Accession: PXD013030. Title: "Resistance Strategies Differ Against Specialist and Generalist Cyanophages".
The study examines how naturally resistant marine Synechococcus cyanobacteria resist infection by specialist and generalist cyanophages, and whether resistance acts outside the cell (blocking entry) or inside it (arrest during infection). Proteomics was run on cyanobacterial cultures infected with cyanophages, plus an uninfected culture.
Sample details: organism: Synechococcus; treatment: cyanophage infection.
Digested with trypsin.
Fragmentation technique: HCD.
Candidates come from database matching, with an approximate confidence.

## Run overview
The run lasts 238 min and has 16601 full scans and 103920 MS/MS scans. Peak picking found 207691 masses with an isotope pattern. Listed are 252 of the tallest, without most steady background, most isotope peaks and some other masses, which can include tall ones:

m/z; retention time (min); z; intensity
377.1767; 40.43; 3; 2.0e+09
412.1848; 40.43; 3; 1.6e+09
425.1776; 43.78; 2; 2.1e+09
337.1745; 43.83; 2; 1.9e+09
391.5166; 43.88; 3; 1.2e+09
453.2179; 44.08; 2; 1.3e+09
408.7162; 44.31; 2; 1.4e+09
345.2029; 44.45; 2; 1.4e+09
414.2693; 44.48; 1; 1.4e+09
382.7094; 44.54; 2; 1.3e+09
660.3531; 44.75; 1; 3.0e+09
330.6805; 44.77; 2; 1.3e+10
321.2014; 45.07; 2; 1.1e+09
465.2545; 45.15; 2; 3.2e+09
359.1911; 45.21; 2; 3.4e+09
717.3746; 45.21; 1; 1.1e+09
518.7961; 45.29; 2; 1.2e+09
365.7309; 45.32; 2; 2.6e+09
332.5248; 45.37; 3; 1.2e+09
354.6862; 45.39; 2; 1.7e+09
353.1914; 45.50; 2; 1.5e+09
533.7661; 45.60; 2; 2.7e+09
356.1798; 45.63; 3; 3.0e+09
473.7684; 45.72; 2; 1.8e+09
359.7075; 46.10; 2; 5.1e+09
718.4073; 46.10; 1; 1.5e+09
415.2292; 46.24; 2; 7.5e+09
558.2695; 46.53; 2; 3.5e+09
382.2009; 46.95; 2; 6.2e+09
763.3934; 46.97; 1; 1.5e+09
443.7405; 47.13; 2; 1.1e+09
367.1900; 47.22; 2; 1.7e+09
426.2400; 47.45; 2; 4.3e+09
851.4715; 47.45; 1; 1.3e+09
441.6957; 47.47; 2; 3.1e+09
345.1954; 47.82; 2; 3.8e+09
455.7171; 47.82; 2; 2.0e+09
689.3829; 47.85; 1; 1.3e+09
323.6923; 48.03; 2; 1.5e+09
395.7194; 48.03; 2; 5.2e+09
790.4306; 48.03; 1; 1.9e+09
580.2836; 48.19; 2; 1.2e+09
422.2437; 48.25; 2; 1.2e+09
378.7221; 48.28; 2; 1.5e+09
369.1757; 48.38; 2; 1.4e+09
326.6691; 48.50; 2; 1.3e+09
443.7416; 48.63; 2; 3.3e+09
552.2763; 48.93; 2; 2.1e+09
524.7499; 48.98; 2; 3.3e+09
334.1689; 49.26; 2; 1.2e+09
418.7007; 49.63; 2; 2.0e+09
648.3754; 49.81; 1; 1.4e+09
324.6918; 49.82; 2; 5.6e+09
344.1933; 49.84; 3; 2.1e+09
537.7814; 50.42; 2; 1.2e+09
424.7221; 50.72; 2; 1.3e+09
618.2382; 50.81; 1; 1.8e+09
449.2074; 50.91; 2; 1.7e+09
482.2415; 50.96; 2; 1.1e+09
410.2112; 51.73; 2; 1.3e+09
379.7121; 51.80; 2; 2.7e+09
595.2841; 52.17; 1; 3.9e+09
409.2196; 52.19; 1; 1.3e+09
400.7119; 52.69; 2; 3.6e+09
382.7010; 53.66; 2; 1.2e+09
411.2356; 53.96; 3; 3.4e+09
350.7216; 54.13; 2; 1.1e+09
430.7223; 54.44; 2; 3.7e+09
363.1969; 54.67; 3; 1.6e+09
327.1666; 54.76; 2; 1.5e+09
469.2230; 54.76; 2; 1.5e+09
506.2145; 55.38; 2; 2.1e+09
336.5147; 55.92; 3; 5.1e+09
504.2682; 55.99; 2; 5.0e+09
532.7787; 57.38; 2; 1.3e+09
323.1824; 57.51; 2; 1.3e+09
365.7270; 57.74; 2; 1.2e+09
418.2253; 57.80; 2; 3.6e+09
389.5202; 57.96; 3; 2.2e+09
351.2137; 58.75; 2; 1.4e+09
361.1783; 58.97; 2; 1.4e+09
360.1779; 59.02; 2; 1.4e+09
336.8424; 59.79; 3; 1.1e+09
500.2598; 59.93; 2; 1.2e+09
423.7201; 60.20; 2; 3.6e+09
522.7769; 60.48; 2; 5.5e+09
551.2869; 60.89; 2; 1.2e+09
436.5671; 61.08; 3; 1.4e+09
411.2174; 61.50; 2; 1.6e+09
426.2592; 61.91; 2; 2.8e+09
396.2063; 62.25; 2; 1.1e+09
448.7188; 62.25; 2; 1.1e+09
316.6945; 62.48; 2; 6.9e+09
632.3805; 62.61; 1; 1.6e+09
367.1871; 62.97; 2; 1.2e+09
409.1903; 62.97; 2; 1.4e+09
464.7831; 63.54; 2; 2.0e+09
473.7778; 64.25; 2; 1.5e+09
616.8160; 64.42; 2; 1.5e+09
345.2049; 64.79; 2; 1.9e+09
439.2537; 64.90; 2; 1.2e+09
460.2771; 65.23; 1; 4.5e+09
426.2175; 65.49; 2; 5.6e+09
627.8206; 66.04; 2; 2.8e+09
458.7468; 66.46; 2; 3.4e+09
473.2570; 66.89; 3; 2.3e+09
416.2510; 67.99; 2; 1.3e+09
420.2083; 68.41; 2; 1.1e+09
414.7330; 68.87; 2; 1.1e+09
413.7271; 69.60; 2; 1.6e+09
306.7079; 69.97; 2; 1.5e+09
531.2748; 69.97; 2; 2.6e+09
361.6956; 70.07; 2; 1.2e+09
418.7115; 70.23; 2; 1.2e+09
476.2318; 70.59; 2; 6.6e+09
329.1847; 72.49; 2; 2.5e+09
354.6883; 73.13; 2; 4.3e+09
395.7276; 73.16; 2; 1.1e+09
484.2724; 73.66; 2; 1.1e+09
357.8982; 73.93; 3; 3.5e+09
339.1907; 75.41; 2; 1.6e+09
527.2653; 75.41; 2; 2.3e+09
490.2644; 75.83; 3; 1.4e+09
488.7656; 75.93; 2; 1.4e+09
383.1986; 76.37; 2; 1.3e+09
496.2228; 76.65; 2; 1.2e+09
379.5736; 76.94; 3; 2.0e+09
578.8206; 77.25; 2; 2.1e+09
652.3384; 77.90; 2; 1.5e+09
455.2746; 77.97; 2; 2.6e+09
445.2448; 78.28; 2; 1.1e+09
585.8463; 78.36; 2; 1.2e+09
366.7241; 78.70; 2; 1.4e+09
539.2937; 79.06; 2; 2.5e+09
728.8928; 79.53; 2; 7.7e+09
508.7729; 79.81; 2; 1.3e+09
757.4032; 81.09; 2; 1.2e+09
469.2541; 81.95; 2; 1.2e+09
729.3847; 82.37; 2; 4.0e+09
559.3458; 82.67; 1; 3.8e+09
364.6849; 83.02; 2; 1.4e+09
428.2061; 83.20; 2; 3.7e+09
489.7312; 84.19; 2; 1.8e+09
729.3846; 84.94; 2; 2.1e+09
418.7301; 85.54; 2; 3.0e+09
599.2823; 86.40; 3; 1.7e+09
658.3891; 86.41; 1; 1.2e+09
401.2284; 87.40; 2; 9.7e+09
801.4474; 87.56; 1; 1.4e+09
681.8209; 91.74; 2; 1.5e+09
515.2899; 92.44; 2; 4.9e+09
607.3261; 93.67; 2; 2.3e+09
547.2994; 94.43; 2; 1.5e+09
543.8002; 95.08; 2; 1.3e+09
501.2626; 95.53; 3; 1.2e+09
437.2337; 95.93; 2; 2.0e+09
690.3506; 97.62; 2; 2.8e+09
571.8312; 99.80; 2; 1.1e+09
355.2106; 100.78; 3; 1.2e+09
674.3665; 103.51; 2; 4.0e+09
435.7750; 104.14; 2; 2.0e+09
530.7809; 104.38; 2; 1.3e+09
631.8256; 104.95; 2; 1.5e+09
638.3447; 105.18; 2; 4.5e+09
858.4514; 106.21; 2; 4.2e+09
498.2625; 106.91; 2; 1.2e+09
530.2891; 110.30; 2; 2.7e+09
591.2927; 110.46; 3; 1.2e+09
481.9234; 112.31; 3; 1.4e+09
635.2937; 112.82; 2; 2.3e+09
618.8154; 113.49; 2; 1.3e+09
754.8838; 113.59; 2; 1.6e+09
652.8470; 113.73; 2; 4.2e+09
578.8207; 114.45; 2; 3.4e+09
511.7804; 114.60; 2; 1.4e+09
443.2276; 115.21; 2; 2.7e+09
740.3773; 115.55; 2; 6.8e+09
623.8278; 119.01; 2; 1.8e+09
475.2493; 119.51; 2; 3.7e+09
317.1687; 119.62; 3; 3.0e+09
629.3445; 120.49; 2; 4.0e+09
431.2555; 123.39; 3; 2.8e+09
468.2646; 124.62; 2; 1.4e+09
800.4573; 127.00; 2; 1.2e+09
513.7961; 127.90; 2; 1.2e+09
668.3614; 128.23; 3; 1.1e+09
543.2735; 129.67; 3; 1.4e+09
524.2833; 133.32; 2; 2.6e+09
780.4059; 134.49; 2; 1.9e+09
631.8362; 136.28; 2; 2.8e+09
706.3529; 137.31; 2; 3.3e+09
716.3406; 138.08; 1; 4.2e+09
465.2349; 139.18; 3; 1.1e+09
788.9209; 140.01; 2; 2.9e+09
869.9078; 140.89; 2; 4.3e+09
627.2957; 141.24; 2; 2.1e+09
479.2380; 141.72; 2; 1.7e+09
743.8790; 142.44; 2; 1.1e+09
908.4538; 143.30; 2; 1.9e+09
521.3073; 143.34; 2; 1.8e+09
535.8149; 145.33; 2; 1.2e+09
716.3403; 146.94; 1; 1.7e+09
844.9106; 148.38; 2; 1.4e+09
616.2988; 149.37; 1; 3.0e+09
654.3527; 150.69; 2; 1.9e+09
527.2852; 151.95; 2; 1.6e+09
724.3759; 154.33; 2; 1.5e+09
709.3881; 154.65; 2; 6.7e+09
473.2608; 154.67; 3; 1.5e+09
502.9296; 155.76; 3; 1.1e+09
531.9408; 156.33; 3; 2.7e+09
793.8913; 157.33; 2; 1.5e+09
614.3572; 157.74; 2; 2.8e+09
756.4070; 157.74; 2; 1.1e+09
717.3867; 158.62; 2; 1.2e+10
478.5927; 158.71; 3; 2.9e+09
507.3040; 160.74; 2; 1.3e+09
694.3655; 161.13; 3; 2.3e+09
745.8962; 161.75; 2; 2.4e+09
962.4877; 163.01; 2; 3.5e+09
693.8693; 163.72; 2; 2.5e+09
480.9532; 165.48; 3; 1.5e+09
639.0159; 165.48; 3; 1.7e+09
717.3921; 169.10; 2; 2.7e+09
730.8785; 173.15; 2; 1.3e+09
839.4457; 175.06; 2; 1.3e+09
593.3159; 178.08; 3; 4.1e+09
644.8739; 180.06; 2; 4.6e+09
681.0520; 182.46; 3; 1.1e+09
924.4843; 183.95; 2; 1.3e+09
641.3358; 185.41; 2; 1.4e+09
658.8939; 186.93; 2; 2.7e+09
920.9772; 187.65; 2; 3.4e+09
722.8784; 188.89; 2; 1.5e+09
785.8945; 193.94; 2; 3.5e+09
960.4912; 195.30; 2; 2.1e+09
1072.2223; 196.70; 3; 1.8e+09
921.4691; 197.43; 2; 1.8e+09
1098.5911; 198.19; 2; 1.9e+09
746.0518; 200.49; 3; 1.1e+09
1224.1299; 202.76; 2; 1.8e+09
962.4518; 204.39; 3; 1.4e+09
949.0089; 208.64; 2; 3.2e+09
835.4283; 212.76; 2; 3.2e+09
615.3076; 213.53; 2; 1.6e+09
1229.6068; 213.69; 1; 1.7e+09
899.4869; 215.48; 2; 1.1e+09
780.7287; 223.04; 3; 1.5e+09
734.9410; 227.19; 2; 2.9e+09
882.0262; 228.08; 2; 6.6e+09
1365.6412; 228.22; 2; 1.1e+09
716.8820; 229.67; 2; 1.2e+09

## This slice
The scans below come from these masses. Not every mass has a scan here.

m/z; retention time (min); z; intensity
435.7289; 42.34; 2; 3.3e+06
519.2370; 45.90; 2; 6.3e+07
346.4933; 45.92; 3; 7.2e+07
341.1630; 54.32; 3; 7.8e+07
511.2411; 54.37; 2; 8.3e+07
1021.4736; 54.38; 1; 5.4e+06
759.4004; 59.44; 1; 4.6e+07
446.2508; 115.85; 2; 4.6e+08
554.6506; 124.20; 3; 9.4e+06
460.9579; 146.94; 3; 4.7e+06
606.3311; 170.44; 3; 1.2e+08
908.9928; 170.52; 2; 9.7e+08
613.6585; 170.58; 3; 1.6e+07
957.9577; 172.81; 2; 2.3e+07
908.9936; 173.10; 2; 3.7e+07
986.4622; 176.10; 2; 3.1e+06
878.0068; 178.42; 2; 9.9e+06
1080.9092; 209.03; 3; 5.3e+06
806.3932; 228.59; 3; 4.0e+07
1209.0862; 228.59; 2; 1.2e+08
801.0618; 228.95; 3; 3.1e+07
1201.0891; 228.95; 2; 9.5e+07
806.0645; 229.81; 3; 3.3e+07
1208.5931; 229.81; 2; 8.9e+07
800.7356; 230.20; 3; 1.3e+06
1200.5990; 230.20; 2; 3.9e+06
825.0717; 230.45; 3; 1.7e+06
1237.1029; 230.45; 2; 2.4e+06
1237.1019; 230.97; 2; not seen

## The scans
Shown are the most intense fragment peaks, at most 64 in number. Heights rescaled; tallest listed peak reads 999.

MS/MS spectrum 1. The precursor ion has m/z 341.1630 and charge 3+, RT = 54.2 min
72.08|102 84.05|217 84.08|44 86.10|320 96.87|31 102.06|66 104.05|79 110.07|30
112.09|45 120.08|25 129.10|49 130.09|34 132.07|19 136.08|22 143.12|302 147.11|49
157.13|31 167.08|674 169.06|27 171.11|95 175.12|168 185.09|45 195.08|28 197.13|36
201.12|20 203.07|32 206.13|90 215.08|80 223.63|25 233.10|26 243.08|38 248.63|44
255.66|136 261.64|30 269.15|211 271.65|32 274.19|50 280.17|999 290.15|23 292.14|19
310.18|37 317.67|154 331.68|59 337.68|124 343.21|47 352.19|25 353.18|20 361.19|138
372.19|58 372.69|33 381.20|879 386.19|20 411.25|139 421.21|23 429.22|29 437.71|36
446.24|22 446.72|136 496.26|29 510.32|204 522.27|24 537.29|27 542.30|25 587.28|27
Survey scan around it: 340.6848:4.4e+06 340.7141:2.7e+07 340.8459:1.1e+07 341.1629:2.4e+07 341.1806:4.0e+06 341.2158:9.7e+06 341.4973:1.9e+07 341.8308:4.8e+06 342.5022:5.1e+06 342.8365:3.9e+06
Top hit: EMSDLRDR, 99%
Fragment matches: 84.05 [immonium E-H2O] | 86.10 [immonium L/I] | 102.06 [a1] | 104.05 [immonium M] | 112.09 [immonium R-NH3] | 175.12 [y1] | 203.07 [int SD] | 223.63 [y3++] | 233.10 [a2] | 243.08 [b2-H2O] | 271.65 [y4-NH3++] | 280.17 [y4++] | 290.15 [y2] | 337.68 [y5++] | 372.19 [y6-H2O++] | 372.69 [y6-NH3++] | 381.20 [y6++] | 429.22 [y3-NH3] | 437.71 [y7-H2O++] | 446.24 [y3] | 446.72 [y7++] | 542.30 [y4-NH3]

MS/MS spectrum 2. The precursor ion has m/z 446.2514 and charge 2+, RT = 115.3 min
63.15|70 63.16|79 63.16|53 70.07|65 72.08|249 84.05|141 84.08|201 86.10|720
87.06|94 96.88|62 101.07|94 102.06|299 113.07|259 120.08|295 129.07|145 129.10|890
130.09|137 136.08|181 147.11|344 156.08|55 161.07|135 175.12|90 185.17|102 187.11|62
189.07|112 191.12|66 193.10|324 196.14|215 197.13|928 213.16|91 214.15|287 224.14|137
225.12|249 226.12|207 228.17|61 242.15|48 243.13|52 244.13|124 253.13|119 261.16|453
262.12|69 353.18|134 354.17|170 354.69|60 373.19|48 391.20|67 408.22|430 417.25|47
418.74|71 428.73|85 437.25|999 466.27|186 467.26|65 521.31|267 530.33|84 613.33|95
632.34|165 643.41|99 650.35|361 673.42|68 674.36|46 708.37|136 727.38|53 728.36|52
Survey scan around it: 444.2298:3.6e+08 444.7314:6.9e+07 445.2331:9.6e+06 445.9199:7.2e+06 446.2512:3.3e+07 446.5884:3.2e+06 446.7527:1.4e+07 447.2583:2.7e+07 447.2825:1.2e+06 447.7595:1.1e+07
Top hit: QIELFNK, 99%
Fragment matches: 84.05 [immonium E-H2O] | 84.08 [immonium K-NH3] | 86.10 [immonium L/I] | 87.06 [immonium N] | 101.07 [a1] | 102.06 [immonium E] | 120.08 [immonium F] | 129.10 [y1-H2O] | 130.09 [y1-NH3] | 147.11 [y1] | 214.15 [a2] | 224.14 [b2-H2O] | 225.12 [b2-NH3] | 242.15 [b2] | 243.13 [int IE] | 244.13 [y2-NH3] | 261.16 [y2] | 262.12 [int FN] | 353.18 [b3-H2O] | 354.17 [b3-NH3] | 391.20 [y3-NH3] | 408.22 [y3] | 437.25 [p-H2O++] | 466.27 [b4-H2O] | 521.31 [y4] | 613.33 [b5-H2O] | 632.34 [y5-H2O] | 650.35 [y5] | 727.38 [b6-H2O] | 728.36 [b6-NH3]

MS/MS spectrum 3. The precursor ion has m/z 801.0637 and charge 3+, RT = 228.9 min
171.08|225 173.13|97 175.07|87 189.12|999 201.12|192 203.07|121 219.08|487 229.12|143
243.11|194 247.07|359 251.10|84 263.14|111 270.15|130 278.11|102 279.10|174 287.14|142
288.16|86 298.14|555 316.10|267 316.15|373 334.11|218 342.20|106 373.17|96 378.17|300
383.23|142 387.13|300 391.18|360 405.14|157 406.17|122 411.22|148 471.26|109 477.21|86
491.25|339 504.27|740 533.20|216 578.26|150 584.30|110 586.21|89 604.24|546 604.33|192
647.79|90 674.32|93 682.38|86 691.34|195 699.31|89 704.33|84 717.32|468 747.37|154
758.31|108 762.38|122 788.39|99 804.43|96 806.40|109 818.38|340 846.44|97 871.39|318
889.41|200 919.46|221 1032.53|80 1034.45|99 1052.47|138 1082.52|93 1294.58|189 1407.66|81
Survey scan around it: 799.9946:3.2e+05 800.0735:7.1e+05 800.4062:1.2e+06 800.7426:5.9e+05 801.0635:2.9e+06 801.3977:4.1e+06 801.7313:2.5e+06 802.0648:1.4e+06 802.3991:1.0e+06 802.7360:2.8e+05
Top hit: DMSAQALTAYNQLLDYVIN(deam)SLG, 95%
Fragment matches: 173.13 [int SL-CO] | 175.07 [int N(deam)S-CO] | 189.12 [y2] | 201.12 [int SL] | 203.07 [int N(deam)S] | 219.08 [a2] | 229.12 [int LD] | 243.11 [int NQ] | 247.07 [b2] | 251.10 [int DY-CO] | 263.14 [int YV] | 278.11 [int YN] | 279.10 [int DY] | 287.14 [int SAQ] | 298.14 [int IN(deam)S-H2O] | 316.10 [b3-H2O] | 316.15 [int IN(deam)S] | 334.11 [b3] | 342.20 [int LLD] | 373.17 [y4-H2O] | 378.17 [int DYV] | 387.13 [b4-H2O] | 391.18 [y4] | 405.14 [b4] | 406.17 [int YNQ] | 477.21 [int AYNQ] | 491.25 [int LDYV] | 504.27 [y5] | 533.20 [b5] | 604.24 [b6] | 699.31 [b7-H2O] | 717.32 [b7] | 818.38 [b8] | 871.39 [b9-H2O] | 889.41 [b9] | 1034.45 [b10-H2O] | 1052.47 [b10] | 1294.58 [b12] | 1407.66 [b13]

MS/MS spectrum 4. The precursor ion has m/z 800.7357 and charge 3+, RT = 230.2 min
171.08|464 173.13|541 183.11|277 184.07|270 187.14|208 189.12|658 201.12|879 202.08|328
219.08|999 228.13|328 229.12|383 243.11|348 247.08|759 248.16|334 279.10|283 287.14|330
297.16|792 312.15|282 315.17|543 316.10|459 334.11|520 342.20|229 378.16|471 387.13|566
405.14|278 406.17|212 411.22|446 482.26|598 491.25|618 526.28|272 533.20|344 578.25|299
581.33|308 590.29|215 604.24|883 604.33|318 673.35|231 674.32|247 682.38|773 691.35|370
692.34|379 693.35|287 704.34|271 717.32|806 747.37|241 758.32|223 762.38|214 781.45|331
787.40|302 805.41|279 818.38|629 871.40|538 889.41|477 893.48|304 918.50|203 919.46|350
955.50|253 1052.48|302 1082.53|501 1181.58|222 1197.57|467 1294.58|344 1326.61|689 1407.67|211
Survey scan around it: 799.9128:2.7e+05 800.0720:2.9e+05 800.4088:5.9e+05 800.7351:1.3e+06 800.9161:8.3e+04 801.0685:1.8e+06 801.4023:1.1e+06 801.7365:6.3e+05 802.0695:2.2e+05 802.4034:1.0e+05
Against scan 3, the neutral mass is about 0.98 Da lighter. Recurring here: that scan's b6, b7, b8, b9, b10, b12, b13 and y2.
Top hit: DMSAQALTAYNQLLDYVINSLG, 90%
Fragment matches: 189.12 [y2] | 219.08 [a2] | 247.08 [b2] | 287.14 [int SAQ] | 297.16 [int INS-H2O] | 315.17 [int INS] | 316.10 [b3-H2O] | 334.11 [b3] | 342.20 [int LLD] | 378.16 [int DYV] | 387.13 [b4-H2O] | 405.14 [b4] | 406.17 [int YNQ] | 491.25 [int LDYV] | 533.20 [b5] | 604.24 [b6] | 717.32 [b7] | 818.38 [b8] | 871.40 [b9-H2O] | 889.41 [b9] | 1052.48 [b10] | 1294.58 [b12] | 1407.67 [b13]
Looks chimeric with: EVTLTLTNTVEDGDEVTVAYTK (3+), giving 229.12 [b2] | 248.16 [y2] | 411.22 [y3] | 482.26 [y4] | 581.33 [y5] | 682.38 [y6] | 781.45 [y7] | 1197.57 [y11] | 1326.61 [y12]

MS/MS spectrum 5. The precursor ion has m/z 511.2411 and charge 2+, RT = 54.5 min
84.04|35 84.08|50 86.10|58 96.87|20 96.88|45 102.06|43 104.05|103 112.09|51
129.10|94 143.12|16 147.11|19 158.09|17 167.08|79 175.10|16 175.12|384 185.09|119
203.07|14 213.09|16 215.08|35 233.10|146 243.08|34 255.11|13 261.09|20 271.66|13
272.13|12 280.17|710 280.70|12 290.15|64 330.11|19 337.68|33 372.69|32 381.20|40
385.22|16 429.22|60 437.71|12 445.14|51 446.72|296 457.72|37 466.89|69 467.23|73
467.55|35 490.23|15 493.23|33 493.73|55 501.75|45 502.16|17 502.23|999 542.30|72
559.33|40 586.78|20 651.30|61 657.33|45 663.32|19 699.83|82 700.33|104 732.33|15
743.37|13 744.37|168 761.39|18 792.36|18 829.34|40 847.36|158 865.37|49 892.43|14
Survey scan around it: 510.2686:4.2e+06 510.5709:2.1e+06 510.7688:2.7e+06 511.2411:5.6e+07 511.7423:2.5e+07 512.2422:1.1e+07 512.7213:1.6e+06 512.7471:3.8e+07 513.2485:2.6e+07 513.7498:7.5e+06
Same neutral mass as scan 1, in a different charge state and at about the same time. The peaks in common include that scan's y1, y2, y4++, y5++, y6++ and y7++.
Top hit: EMSDLRDR, 99%
Fragment matches: 84.04 [immonium E-H2O] | 86.10 [immonium L/I] | 102.06 [a1] | 104.05 [immonium M] | 112.09 [immonium R-NH3] | 158.09 [y1-NH3] | 175.12 [y1] | 203.07 [int SD] | 233.10 [a2] | 243.08 [b2-H2O] | 261.09 [b2] | 271.66 [y4-NH3++] | 272.13 [y2-H2O] | 280.17 [y4++] | 290.15 [y2] | 330.11 [b3-H2O] | 337.68 [y5++] | 372.69 [y6-NH3++] | 381.20 [y6++] | 385.22 [int DLR] | 429.22 [y3-NH3] | 437.71 [y7-H2O++] | 445.14 [b4-H2O] | 446.72 [y7++] | 502.23 [p-H2O++] | 542.30 [y4-NH3] | 559.33 [y4] | 657.33 [y5-NH3] | 732.33 [b6] | 743.37 [y6-H2O] | 744.37 [y6-NH3] | 761.39 [y6] | 829.34 [b7-H2O] | 847.36 [b7] | 892.43 [y7]

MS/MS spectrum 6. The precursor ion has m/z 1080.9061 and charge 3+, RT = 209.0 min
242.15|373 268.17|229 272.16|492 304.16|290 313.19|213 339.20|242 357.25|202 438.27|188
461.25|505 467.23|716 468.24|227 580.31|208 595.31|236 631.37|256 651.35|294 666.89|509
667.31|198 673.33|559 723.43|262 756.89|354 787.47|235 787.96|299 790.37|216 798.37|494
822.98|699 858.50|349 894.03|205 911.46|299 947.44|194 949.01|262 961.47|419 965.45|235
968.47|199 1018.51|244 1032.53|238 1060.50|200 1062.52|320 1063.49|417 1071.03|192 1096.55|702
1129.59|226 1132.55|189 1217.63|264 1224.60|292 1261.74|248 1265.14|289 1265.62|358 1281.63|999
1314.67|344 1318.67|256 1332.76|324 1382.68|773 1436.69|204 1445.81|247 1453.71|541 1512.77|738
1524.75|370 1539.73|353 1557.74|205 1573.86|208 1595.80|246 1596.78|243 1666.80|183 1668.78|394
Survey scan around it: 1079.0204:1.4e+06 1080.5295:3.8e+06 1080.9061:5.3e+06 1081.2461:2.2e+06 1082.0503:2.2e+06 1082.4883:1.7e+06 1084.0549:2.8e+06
Top hit: LQLPQRPETVVALQAAAATGQGQLM(ox)ALYER at M+1, 90%
Fragment matches: 242.15 [b2] | 304.16 [y2] | 313.19 [int ALQ] | 339.20 [int QLP] | 467.23 [y3] | 580.31 [y4] | 631.37 [b11++] | 651.35 [y5] | 666.89 [b12++] | 723.43 [b13++] | 787.47 [b14++] | 822.98 [b15++] | 858.50 [b16++] | 894.03 [b17++] | 911.46 [y7] | 1096.55 [y9] | 1217.63 [y11-CH4SO] | 1224.60 [y10] | 1261.74 [b11] | 1281.63 [y11] | 1318.67 [y12-CH4SO] | 1332.76 [b12] | 1382.68 [y12] | 1436.69 [y13-NH3] | 1453.71 [y13] | 1524.75 [y14] | 1595.80 [y15] | 1666.80 [y16]

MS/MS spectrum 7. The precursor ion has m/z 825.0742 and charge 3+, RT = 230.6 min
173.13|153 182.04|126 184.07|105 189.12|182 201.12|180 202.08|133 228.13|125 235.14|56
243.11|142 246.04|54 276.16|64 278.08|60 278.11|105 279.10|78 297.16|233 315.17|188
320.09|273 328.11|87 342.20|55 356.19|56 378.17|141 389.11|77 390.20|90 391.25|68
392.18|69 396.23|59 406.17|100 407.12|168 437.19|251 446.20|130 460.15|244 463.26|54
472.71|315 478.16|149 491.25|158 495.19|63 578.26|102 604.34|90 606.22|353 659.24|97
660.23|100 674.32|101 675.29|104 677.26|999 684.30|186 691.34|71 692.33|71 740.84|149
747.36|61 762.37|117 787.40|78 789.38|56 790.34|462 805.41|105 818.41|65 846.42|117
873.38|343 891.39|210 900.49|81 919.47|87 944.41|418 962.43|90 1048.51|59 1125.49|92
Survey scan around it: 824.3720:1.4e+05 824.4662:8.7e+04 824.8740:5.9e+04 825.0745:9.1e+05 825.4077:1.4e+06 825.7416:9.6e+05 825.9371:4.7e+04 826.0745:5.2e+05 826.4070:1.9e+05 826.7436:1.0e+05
Against scan 4, the neutral mass is about 73.02 Da heavier. Shared peaks include that scan's y2. Shifted by that mass: scan 4's b2 to 320.09, b3 to 407.12, b4 to 478.16, b5 to 606.22, b6 to 677.26.
Top hit: (cam)-DM(ox)SAQALTAYNQLLDYVINSLG, 90%
Fragment matches: 173.13 [int SL-CO] | 184.07 [int NS-H2O] | 189.12 [y2] | 201.12 [int SL] | 202.08 [int NS] | 228.13 [int IN] | 243.11 [int NQ] | 276.16 [y3] | 278.11 [int YN] | 279.10 [int DY] | 297.16 [int INS-H2O] | 315.17 [int INS] | 320.09 [b2] | 342.20 [int LLD] | 356.19 [int NQL] | 378.17 [int DYV] | 389.11 [b3-H2O] | 390.20 [y4] | 392.18 [int LDY] | 406.17 [int YNQ] | 407.12 [b3] | 460.15 [b4-H2O] | 478.16 [b4] | 491.25 [int LDYV] | 606.22 [b5] | 659.24 [b6-H2O] | 660.23 [b6-NH3] | 677.26 [b6] | 790.34 [b7] | 873.38 [b8-H2O] | 891.39 [b8] | 944.41 [b9-H2O] | 962.43 [b9] | 1125.49 [b10]

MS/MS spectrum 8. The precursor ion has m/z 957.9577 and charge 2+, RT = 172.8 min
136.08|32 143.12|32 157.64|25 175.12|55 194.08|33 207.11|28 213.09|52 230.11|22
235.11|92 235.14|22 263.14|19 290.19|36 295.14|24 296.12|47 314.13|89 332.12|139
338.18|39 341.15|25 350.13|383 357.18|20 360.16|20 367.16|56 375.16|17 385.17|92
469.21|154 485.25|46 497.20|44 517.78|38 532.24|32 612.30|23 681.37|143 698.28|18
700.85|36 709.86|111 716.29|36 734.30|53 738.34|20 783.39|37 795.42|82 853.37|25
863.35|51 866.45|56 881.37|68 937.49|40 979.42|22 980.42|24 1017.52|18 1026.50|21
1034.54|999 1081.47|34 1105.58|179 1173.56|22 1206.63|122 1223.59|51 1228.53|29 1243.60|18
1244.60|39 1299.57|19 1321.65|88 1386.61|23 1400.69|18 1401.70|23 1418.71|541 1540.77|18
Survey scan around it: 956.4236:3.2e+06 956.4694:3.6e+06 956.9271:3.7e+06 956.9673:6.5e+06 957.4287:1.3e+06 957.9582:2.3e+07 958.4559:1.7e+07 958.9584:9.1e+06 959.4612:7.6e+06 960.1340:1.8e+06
Top hit: FSDFPDTAPAANPVFYR, 99%
Fragment matches: 136.08 [immonium Y] | 175.12 [y1] | 207.11 [a2] | 213.09 [int PD] | 235.11 [b2] | 296.12 [int PDT-H2O] | 314.13 [int PDT] | 332.12 [b3-H2O] | 338.18 [y2] | 350.13 [b3] | 360.16 [int DFP] | 385.17 [int PDTA] | 469.21 [a4] | 485.25 [y3] | 497.20 [b4] | 517.78 [y9++] | 681.37 [y5] | 700.85 [y13-H2O++] | 709.86 [y13++] | 783.39 [y14++] | 795.42 [y6] | 853.37 [a8] | 863.35 [b8-H2O] | 866.45 [y7] | 881.37 [b8] | 937.49 [y8] | 1017.52 [y9-NH3] | 1034.54 [y9] | 1105.58 [y10] | 1206.63 [y11] | 1321.65 [y12] | 1400.69 [y13-H2O] | 1401.70 [y13-H2O isotope] | 1418.71 [y13]

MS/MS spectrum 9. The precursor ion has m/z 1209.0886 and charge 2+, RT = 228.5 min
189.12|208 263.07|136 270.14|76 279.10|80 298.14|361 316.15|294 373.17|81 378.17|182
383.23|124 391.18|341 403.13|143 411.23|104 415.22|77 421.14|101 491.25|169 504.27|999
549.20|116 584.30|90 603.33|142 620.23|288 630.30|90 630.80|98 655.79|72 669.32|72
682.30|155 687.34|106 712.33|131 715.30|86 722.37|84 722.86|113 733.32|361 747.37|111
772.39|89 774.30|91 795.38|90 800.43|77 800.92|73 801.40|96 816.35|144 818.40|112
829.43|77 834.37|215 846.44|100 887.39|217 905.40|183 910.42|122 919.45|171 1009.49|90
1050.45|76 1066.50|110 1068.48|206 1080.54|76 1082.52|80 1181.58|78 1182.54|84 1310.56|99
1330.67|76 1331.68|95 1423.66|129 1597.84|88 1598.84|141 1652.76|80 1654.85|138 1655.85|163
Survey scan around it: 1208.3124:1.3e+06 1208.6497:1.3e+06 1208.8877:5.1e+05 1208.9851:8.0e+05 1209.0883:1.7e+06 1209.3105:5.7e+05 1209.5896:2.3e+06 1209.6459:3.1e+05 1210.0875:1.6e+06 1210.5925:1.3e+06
Against scan 3, the neutral mass is about 15.99 Da heavier. Recurring here: scan 3's y2, y4 and y5. Shifted by that mass: scan 3's b2 to 263.07, b4 to 421.14, b5 to 549.20, b6 to 620.23, b7 to 733.32.
Top hit: DM(ox)SAQALTAYNQLLDYVIN(deam)SLG, 98%
Fragment matches: 189.12 [y2] | 263.07 [b2] | 279.10 [int DY] | 298.14 [int IN(deam)S-H2O] | 316.15 [int IN(deam)S] | 373.17 [y4-H2O] | 378.17 [int DYV] | 391.18 [y4] | 403.13 [b4-H2O] | 415.22 [int VIN(deam)S] | 421.14 [b4] | 491.25 [int LDYV] | 504.27 [y5] | 549.20 [b5] | 603.33 [y6] | 620.23 [b6] | 669.32 [b7-CH4SO] | 733.32 [b7] | 816.35 [b8-H2O] | 834.37 [b8] | 887.39 [b9-H2O] | 905.40 [b9] | 1050.45 [b10-H2O] | 1068.48 [b10] | 1310.56 [b12] | 1331.68 [y12-H2O] | 1423.66 [b13]

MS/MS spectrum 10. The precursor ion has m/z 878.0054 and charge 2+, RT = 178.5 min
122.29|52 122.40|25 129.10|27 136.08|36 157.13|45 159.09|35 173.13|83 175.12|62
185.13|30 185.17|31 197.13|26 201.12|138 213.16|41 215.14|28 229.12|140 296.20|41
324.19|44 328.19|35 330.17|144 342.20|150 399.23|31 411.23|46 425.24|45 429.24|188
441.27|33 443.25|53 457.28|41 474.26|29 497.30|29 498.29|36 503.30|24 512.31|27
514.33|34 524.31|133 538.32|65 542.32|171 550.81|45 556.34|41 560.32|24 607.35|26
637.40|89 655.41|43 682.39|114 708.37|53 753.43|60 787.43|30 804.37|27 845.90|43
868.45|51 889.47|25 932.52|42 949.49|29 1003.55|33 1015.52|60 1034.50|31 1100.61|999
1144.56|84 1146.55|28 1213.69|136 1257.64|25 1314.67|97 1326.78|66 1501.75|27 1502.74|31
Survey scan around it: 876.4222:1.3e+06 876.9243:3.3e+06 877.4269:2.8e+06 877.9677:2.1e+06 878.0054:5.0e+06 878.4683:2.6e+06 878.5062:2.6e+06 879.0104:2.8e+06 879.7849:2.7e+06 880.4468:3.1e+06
Top hit: TVEVLLPAGSTLAGASLR, 99%
Fragment matches: 157.13 [int LA-CO] | 173.13 [a2] | 175.12 [y1] | 185.13 [int LA] | 185.17 [int VL-CO] | 197.13 [int TL-H2O] | 201.12 [b2] | 213.16 [int VL] | 215.14 [int TL] | 229.12 [int VE] | 324.19 [int EVL-H2O] | 328.19 [int VEV] | 330.17 [b3] | 342.20 [int EVL] | 411.23 [b4-H2O] | 429.24 [b4] | 441.27 [int VEVL] | 503.30 [y5] | 514.33 [a5] | 524.31 [b5-H2O] | 542.32 [b5] | 550.81 [y12++] | 607.35 [y13++] | 637.40 [b6-H2O] | 655.41 [b6] | 932.52 [y10] | 1003.55 [y11] | 1100.61 [y12] | 1213.69 [y13] | 1326.78 [y14]

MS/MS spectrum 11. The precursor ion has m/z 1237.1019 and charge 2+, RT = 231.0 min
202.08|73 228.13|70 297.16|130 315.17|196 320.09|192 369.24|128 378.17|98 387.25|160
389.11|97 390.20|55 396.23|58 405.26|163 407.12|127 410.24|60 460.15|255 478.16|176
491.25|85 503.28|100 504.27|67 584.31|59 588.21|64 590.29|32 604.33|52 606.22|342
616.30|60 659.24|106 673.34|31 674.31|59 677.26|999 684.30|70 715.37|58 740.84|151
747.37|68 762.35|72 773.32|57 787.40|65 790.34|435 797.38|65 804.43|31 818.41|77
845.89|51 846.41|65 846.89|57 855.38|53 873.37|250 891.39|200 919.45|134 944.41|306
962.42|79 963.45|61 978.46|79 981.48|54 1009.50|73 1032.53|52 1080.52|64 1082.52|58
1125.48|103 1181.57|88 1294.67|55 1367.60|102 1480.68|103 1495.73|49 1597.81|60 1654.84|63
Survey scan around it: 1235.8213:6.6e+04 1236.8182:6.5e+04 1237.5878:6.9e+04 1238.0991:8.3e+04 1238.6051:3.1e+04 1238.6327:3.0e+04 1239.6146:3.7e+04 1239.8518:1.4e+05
Same neutral mass as scan 7, in a different charge state and at about the same time. Recurring here: that scan's b4, b5, b6, b7, b8, b9, b10 and y4.
Top hit: (cam)-DM(ox)SAQALTAYNQLLDYVINSLG, 90%
Fragment matches: 202.08 [int NS] | 228.13 [int IN] | 297.16 [int INS-H2O] | 315.17 [int INS] | 320.09 [b2] | 378.17 [int DYV] | 389.11 [b3-H2O] | 390.20 [y4] | 407.12 [b3] | 460.15 [b4-H2O] | 478.16 [b4] | 491.25 [int LDYV] | 503.28 [y5] | 588.21 [b5-H2O] | 606.22 [b5] | 659.24 [b6-H2O] | 677.26 [b6] | 762.35 [a7] | 773.32 [b7-NH3] | 790.34 [b7] | 873.37 [b8-H2O] | 891.39 [b8] | 944.41 [b9-H2O] | 962.42 [b9] | 1125.48 [b10] | 1367.60 [b12] | 1480.68 [b13]

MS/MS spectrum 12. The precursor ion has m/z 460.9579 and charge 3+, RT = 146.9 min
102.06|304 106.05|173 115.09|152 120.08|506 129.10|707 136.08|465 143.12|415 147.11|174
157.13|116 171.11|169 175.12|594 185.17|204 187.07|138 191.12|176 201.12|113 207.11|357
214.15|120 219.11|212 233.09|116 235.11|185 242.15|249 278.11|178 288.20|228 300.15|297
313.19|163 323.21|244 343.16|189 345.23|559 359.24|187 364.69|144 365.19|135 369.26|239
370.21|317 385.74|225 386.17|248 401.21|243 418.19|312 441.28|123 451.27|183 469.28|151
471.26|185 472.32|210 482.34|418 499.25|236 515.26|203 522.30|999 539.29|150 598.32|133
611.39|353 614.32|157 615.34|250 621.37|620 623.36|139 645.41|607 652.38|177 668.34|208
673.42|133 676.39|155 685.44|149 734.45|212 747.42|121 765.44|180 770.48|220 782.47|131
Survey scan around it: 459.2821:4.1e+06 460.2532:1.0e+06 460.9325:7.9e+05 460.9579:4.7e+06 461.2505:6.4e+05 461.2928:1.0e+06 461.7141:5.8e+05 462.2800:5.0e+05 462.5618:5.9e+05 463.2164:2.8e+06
Top hit: RLVLEPTLQALK, 90%
Fragment matches: 102.06 [immonium E] | 129.10 [y1-H2O] | 147.11 [y1] | 369.26 [b3] | 385.74 [y7++] | 441.28 [y4-H2O] | 482.34 [b4] | 611.39 [b5] | 673.42 [y6] | 770.48 [y7]

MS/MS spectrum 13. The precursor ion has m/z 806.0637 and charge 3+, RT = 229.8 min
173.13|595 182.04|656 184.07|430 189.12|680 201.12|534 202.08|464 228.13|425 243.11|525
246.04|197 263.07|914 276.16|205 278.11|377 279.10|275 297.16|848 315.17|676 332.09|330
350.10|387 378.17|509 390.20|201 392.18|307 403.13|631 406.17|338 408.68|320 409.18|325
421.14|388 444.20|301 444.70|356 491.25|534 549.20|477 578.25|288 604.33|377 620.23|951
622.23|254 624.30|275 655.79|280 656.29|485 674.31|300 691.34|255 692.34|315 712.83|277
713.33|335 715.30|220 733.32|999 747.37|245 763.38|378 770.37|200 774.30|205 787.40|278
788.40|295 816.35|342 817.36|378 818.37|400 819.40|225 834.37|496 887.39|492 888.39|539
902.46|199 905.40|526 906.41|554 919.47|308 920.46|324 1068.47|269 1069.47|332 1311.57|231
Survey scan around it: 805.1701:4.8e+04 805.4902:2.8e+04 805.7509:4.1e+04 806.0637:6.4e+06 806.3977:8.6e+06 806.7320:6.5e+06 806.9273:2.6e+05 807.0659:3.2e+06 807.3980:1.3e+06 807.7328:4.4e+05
Against scan 11, the neutral mass is about 57.02 Da lighter. Recurring here: that scan's y4. Moved by the same mass: that scan's b2 to 263.07, b3 to 350.10, b4 to 421.14, b5 to 549.20, b6 to 620.23.
Top hit: DM(ox)SAQALTAYNQLLDYVINSLG, 99%
Fragment matches: 189.12 [y2] | 263.07 [b2] | 276.16 [y3] | 297.16 [int INS-H2O] | 315.17 [int INS] | 332.09 [b3-H2O] | 350.10 [b3] | 378.17 [int DYV] | 390.20 [y4] | 392.18 [int LDY] | 403.13 [b4-H2O] | 406.17 [int YNQ] | 421.14 [b4] | 491.25 [int LDYV] | 549.20 [b5] | 620.23 [b6] | 733.32 [b7] | 816.35 [b8-H2O] | 834.37 [b8] | 887.39 [b9-H2O] | 888.39 [b9-H2O isotope] | 905.40 [b9] | 906.41 [b9 isotope] | 1068.47 [b10] | 1069.47 [b10 isotope]

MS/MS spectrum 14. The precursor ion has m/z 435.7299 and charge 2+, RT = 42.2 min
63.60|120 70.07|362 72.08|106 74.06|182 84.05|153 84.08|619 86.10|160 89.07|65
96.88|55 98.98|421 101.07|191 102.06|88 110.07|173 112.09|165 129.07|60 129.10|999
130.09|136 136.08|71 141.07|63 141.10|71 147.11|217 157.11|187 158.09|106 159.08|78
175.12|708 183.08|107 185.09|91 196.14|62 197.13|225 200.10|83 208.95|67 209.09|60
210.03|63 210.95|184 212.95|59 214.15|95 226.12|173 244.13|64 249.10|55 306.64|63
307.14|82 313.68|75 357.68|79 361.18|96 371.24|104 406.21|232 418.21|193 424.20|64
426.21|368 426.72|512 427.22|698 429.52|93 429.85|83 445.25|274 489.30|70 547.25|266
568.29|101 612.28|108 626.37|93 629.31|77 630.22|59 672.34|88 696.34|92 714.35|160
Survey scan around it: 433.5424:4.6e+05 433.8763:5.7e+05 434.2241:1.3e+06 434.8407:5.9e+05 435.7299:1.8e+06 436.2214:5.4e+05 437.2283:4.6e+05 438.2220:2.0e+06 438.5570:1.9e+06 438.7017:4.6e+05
Top hit: RPGDAAQR, 95%
Fragment matches: 70.07 [immonium P] | 84.05 [immonium Q-NH3] | 101.07 [immonium Q] | 112.09 [immonium R-NH3] | 157.11 [y1-H2O] | 158.09 [y1-NH3] | 175.12 [y1] | 357.68 [y7++] | 426.21 [b4] | 426.72 [p-H2O++] | 427.22 [p-NH3++] | 445.25 [y4] | 568.29 [b6] | 696.34 [b7] | 714.35 [y7]

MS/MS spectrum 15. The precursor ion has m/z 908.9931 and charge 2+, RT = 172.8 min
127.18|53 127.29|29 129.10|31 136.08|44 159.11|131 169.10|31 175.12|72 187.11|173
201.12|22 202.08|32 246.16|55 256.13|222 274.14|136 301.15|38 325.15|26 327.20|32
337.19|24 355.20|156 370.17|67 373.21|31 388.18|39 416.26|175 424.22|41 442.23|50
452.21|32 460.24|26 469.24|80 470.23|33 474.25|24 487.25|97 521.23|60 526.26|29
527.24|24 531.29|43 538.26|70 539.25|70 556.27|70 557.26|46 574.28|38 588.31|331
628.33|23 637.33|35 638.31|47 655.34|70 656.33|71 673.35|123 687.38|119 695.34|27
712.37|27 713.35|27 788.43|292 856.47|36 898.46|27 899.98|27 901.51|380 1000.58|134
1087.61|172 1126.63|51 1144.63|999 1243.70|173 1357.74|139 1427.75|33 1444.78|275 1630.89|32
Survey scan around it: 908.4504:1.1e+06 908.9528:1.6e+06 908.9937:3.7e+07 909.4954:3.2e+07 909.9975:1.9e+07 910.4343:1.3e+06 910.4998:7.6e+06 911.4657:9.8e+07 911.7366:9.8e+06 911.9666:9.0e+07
Top hit: SVSVSNVGSVLTVGDGIAR, 99%
Fragment matches: 159.11 [a2] | 169.10 [b2-H2O] | 175.12 [y1] | 187.11 [b2] | 201.12 [int TV] | 202.08 [int SN] | 246.16 [y2] | 256.13 [b3-H2O] | 274.14 [b3] | 301.15 [int VSN] | 355.20 [b4-H2O] | 373.21 [b4] | 388.18 [int SVSN] | 416.26 [y4] | 442.23 [b5-H2O] | 460.24 [b5] | 531.29 [y5] | 556.27 [b6-H2O] | 557.26 [b6-NH3] | 574.28 [b6] | 588.31 [y6] | 655.34 [b7-H2O] | 656.33 [b7-NH3] | 673.35 [b7] | 687.38 [y7] | 712.37 [b8-H2O] | 713.35 [b8-NH3] | 788.43 [y8] | 856.47 [y18-H2O++] | 898.46 [b10-H2O] | 901.51 [y9] | 1000.58 [y10] | 1087.61 [y11] | 1126.63 [y12-H2O] | 1144.63 [y12] | 1243.70 [y13] | 1357.74 [y14] | 1427.75 [y15-NH3] | 1444.78 [y15] | 1630.89 [y17]

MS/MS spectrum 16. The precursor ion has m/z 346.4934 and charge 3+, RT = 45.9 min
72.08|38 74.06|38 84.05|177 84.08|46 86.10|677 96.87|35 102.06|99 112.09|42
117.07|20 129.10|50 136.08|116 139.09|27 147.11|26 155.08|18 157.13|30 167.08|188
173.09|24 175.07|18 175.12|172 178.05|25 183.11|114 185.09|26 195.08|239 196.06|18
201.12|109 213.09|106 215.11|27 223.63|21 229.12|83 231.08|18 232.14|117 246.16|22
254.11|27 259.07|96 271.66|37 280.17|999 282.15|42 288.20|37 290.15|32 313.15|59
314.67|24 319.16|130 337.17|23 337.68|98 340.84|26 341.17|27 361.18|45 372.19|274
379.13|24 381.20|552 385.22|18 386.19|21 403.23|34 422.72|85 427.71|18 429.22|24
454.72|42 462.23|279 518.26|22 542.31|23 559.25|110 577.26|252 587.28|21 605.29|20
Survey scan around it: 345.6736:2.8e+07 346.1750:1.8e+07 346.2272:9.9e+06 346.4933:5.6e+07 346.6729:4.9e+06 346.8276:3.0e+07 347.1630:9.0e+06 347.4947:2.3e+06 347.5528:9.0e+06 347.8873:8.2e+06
Against scan 5, this peptide measures about 15.99 Da heavier. Shared peaks include that scan's y1, y2, y4++, y5++ and y6++. Moved by the same mass, divided by the ion's charge: scan 5's y7++ to 454.72.
Top hit: EM(ox)SDLRDR, 99%
Fragment matches: 84.05 [immonium E-H2O] | 86.10 [immonium L/I] | 102.06 [a1] | 112.09 [immonium R-NH3] | 175.12 [y1] | 201.12 [int DL-CO] | 213.09 [b2-CH4SO] | 215.11 [y3-NH3++] | 223.63 [y3++] | 229.12 [int DL] | 259.07 [b2-H2O] | 271.66 [y4-NH3++] | 280.17 [y4++] | 290.15 [y2] | 337.68 [y5++] | 372.19 [y6-H2O++] | 381.20 [y6++] | 385.22 [int DLR] | 422.72 [y7-CH4SO++] | 429.22 [y3-NH3] | 454.72 [y7++] | 542.31 [y4-NH3]

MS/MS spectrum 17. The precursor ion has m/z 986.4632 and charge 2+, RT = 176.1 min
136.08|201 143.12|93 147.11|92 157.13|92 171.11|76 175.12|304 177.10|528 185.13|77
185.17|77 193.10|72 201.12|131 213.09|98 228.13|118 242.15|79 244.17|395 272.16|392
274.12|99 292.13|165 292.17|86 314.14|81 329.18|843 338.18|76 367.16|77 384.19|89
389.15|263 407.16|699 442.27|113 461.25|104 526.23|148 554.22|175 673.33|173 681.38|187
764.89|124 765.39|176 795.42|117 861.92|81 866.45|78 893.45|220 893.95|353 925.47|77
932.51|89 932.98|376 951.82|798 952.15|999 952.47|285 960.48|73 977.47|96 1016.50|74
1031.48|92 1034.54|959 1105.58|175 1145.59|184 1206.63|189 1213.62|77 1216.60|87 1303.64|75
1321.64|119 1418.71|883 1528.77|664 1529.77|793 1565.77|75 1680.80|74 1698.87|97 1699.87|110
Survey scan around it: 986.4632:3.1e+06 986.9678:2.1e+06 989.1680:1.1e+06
Relative to scan 8, this peptide measures about 57.01 Da heavier. Recurring here: that scan's y5, y6, y7, y9, y10, y11, y12 and y13. Moved by the same mass: scan 8's b3 to 407.16, b4 to 554.22.
Top hit: (cam)-FSDFPDTAPAANPVFYR, 70%
Fragment matches: 136.08 [immonium Y] | 175.12 [y1] | 177.10 [a1] | 274.12 [b2-H2O] | 292.13 [b2] | 314.14 [int PDT] | 338.18 [y2] | 389.15 [b3-H2O] | 407.16 [b3] | 526.23 [a4] | 554.22 [b4] | 681.38 [y5] | 795.42 [y6] | 866.45 [y7] | 977.47 [p-H2O++] | 1034.54 [y9] | 1105.58 [y10] | 1206.63 [y11] | 1303.64 [y12-H2O] | 1321.64 [y12] | 1418.71 [y13] | 1565.77 [y14] | 1680.80 [y15]

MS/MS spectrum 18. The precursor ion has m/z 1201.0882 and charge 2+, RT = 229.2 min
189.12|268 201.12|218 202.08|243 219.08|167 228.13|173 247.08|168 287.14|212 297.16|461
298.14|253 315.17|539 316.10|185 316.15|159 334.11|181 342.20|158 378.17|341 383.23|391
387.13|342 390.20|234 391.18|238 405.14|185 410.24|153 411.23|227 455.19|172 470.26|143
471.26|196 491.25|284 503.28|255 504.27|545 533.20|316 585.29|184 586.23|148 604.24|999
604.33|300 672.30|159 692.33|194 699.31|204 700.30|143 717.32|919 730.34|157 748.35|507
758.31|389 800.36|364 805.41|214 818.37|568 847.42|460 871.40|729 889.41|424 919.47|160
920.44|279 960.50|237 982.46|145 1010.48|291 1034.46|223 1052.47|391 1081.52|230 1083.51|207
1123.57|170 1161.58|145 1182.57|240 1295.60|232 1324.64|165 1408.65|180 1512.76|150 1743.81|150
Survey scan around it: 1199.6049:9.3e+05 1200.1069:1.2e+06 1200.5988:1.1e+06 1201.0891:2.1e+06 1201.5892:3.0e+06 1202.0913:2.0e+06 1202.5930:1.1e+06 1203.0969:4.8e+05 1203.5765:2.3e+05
The same neutral mass as scan 3, at another charge and at about the same time. Recurring here: that scan's b6, b7, b8, b9, b10, y2, y4 and y5.
Top hit: DMSAQALTAYNQLLDYVIN(deam)SLG, 55%; else DMSAQALTAYN(deam)QLLDYVINSLG, 30%; else DMSAQALTAYNQ(deam)LLDYVINSLG, 5%
Localization is not certain.
Fragment matches for the first candidate: 189.12 [y2] | 201.12 [int SL] | 219.08 [a2] | 247.08 [b2] | 287.14 [int SAQ] | 316.10 [b3-H2O] | 334.11 [b3] | 342.20 [int LLD] | 378.17 [int DYV] | 387.13 [b4-H2O] | 391.18 [y4] | 405.14 [b4] | 470.26 [int QLLD] | 491.25 [int LDYV] | 504.27 [y5] | 533.20 [b5] | 586.23 [b6-H2O] | 604.24 [b6] | 699.31 [b7-H2O] | 717.32 [b7] | 800.36 [b8-H2O] | 818.37 [b8] | 871.40 [b9-H2O] | 889.41 [b9] | 1034.46 [b10-H2O] | 1052.47 [b10] | 1512.76 [y13]

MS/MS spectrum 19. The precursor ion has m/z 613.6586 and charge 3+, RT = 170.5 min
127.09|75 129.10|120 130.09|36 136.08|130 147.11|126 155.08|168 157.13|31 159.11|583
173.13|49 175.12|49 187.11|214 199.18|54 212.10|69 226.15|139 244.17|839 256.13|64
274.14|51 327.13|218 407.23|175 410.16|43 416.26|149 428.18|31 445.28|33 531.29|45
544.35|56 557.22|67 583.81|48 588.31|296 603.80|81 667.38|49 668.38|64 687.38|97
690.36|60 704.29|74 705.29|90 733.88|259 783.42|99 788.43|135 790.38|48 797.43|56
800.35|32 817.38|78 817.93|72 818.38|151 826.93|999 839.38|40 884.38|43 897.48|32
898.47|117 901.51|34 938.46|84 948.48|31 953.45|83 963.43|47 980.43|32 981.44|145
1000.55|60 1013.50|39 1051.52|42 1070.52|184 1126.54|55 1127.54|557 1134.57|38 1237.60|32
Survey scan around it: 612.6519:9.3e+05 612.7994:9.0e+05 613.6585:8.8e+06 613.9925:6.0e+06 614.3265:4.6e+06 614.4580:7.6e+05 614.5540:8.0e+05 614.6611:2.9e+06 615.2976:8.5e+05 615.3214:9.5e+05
Top hit: not identified

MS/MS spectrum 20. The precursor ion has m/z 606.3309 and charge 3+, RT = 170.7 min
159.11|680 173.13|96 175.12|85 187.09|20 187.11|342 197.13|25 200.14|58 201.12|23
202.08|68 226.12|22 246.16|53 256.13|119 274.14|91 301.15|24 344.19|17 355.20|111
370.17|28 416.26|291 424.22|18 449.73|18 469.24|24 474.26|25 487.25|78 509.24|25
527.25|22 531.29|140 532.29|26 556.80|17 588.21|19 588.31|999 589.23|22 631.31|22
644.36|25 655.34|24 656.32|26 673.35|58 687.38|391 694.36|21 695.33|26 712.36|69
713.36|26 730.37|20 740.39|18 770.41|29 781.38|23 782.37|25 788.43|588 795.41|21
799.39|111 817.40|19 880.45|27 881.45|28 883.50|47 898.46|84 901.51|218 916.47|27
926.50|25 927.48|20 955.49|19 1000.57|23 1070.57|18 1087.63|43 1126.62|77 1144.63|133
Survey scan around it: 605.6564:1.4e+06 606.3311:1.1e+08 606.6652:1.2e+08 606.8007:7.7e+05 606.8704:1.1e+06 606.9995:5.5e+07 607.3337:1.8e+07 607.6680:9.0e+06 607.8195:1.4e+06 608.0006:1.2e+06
Same neutral mass as scan 15, at another charge, but 2 min earlier. The peaks in common include scan 15's y4, y5, y6, y7, y8, y9, y10 and y12.
Top hit: SVSVSNVGSVLTVGDGIAR, 98%
Fragment matches: 159.11 [a2] | 173.13 [int TV-CO] | 175.12 [y1] | 187.11 [b2] | 201.12 [int TV] | 202.08 [int SN] | 246.16 [y2] | 256.13 [b3-H2O] | 274.14 [b3] | 301.15 [int VSN] | 344.19 [y7++] | 355.20 [b4-H2O] | 416.26 [y4] | 531.29 [y5] | 588.31 [y6] | 655.34 [b7-H2O] | 656.32 [b7-NH3] | 673.35 [b7] | 687.38 [y7] | 712.36 [b8-H2O] | 730.37 [b8] | 788.43 [y8] | 799.39 [b9-H2O] | 817.40 [b9] | 883.50 [y9-H2O] | 898.46 [b10-H2O] | 901.51 [y9] | 916.47 [b10] | 1000.57 [y10] | 1126.62 [y12-H2O] | 1144.63 [y12]

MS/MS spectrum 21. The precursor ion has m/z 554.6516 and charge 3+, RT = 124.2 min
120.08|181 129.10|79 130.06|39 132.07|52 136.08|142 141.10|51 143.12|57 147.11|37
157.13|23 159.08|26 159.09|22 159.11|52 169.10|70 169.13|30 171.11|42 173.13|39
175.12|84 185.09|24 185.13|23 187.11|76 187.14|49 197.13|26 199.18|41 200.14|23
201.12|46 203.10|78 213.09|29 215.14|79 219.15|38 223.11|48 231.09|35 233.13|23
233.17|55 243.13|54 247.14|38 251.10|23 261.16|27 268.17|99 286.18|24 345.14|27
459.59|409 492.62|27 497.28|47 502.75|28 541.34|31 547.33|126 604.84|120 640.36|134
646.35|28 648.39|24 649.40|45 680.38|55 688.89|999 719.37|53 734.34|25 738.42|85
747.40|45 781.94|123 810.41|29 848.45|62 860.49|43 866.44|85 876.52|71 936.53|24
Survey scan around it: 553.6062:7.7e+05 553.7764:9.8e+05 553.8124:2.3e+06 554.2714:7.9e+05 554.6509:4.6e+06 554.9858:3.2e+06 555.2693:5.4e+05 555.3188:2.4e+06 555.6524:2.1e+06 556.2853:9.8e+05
Top hit: VSVPADQIEPVRVPR, 99%
Fragment matches: 159.11 [a2] | 169.10 [b2-H2O] | 169.13 [int VP-CO] | 175.12 [y1] | 187.11 [b2] | 197.13 [int VP] | 215.14 [int IE-CO] | 243.13 [int IE] | 268.17 [b3-H2O] | 286.18 [b3] | 459.59 [y12+++] | 492.62 [y13+++] | 547.33 [y9++] | 604.84 [y10++] | 640.36 [y11++] | 646.35 [b12++] | 680.38 [y12-NH3++] | 688.89 [y12++] | 738.42 [y13++] | 781.94 [y14++]

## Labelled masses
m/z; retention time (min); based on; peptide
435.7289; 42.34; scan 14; RPGDAAQR
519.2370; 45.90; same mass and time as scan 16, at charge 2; EM(ox)SDLRDR
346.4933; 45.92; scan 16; EM(ox)SDLRDR
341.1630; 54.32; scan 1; EMSDLRDR
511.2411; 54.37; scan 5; EMSDLRDR
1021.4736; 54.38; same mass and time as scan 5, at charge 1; EMSDLRDR
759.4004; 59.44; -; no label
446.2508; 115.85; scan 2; QIELFNK
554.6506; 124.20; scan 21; VSVPADQIEPVRVPR
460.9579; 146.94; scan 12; RLVLEPTLQALK
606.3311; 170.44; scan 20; SVSVSNVGSVLTVGDGIAR
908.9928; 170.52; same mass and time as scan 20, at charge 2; SVSVSNVGSVLTVGDGIAR
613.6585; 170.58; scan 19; no label
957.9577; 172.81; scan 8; FSDFPDTAPAANPVFYR
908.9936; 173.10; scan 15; SVSVSNVGSVLTVGDGIAR
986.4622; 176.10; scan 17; (cam)-FSDFPDTAPAANPVFYR (uncertain)
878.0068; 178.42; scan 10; TVEVLLPAGSTLAGASLR
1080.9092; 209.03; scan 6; LQLPQRPETVVALQAAAATGQGQLM(ox)ALYER at M+1
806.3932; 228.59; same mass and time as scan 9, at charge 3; DM(ox)SAQALTAYNQLLDYVIN(deam)SLG
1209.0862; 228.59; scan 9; DM(ox)SAQALTAYNQLLDYVIN(deam)SLG
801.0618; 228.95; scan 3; DMSAQALTAYNQLLDYVIN(deam)SLG
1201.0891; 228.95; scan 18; DMSAQALTAYNQLLDYVIN(deam)SLG (site uncertain)
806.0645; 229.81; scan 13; DM(ox)SAQALTAYNQLLDYVINSLG
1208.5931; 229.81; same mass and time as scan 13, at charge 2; DM(ox)SAQALTAYNQLLDYVINSLG
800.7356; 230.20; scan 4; DMSAQALTAYNQLLDYVINSLG
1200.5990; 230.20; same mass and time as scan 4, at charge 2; DMSAQALTAYNQLLDYVINSLG
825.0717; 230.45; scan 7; (cam)-DM(ox)SAQALTAYNQLLDYVINSLG
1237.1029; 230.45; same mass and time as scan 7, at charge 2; (cam)-DM(ox)SAQALTAYNQLLDYVINSLG
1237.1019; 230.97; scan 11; (cam)-DM(ox)SAQALTAYNQLLDYVINSLG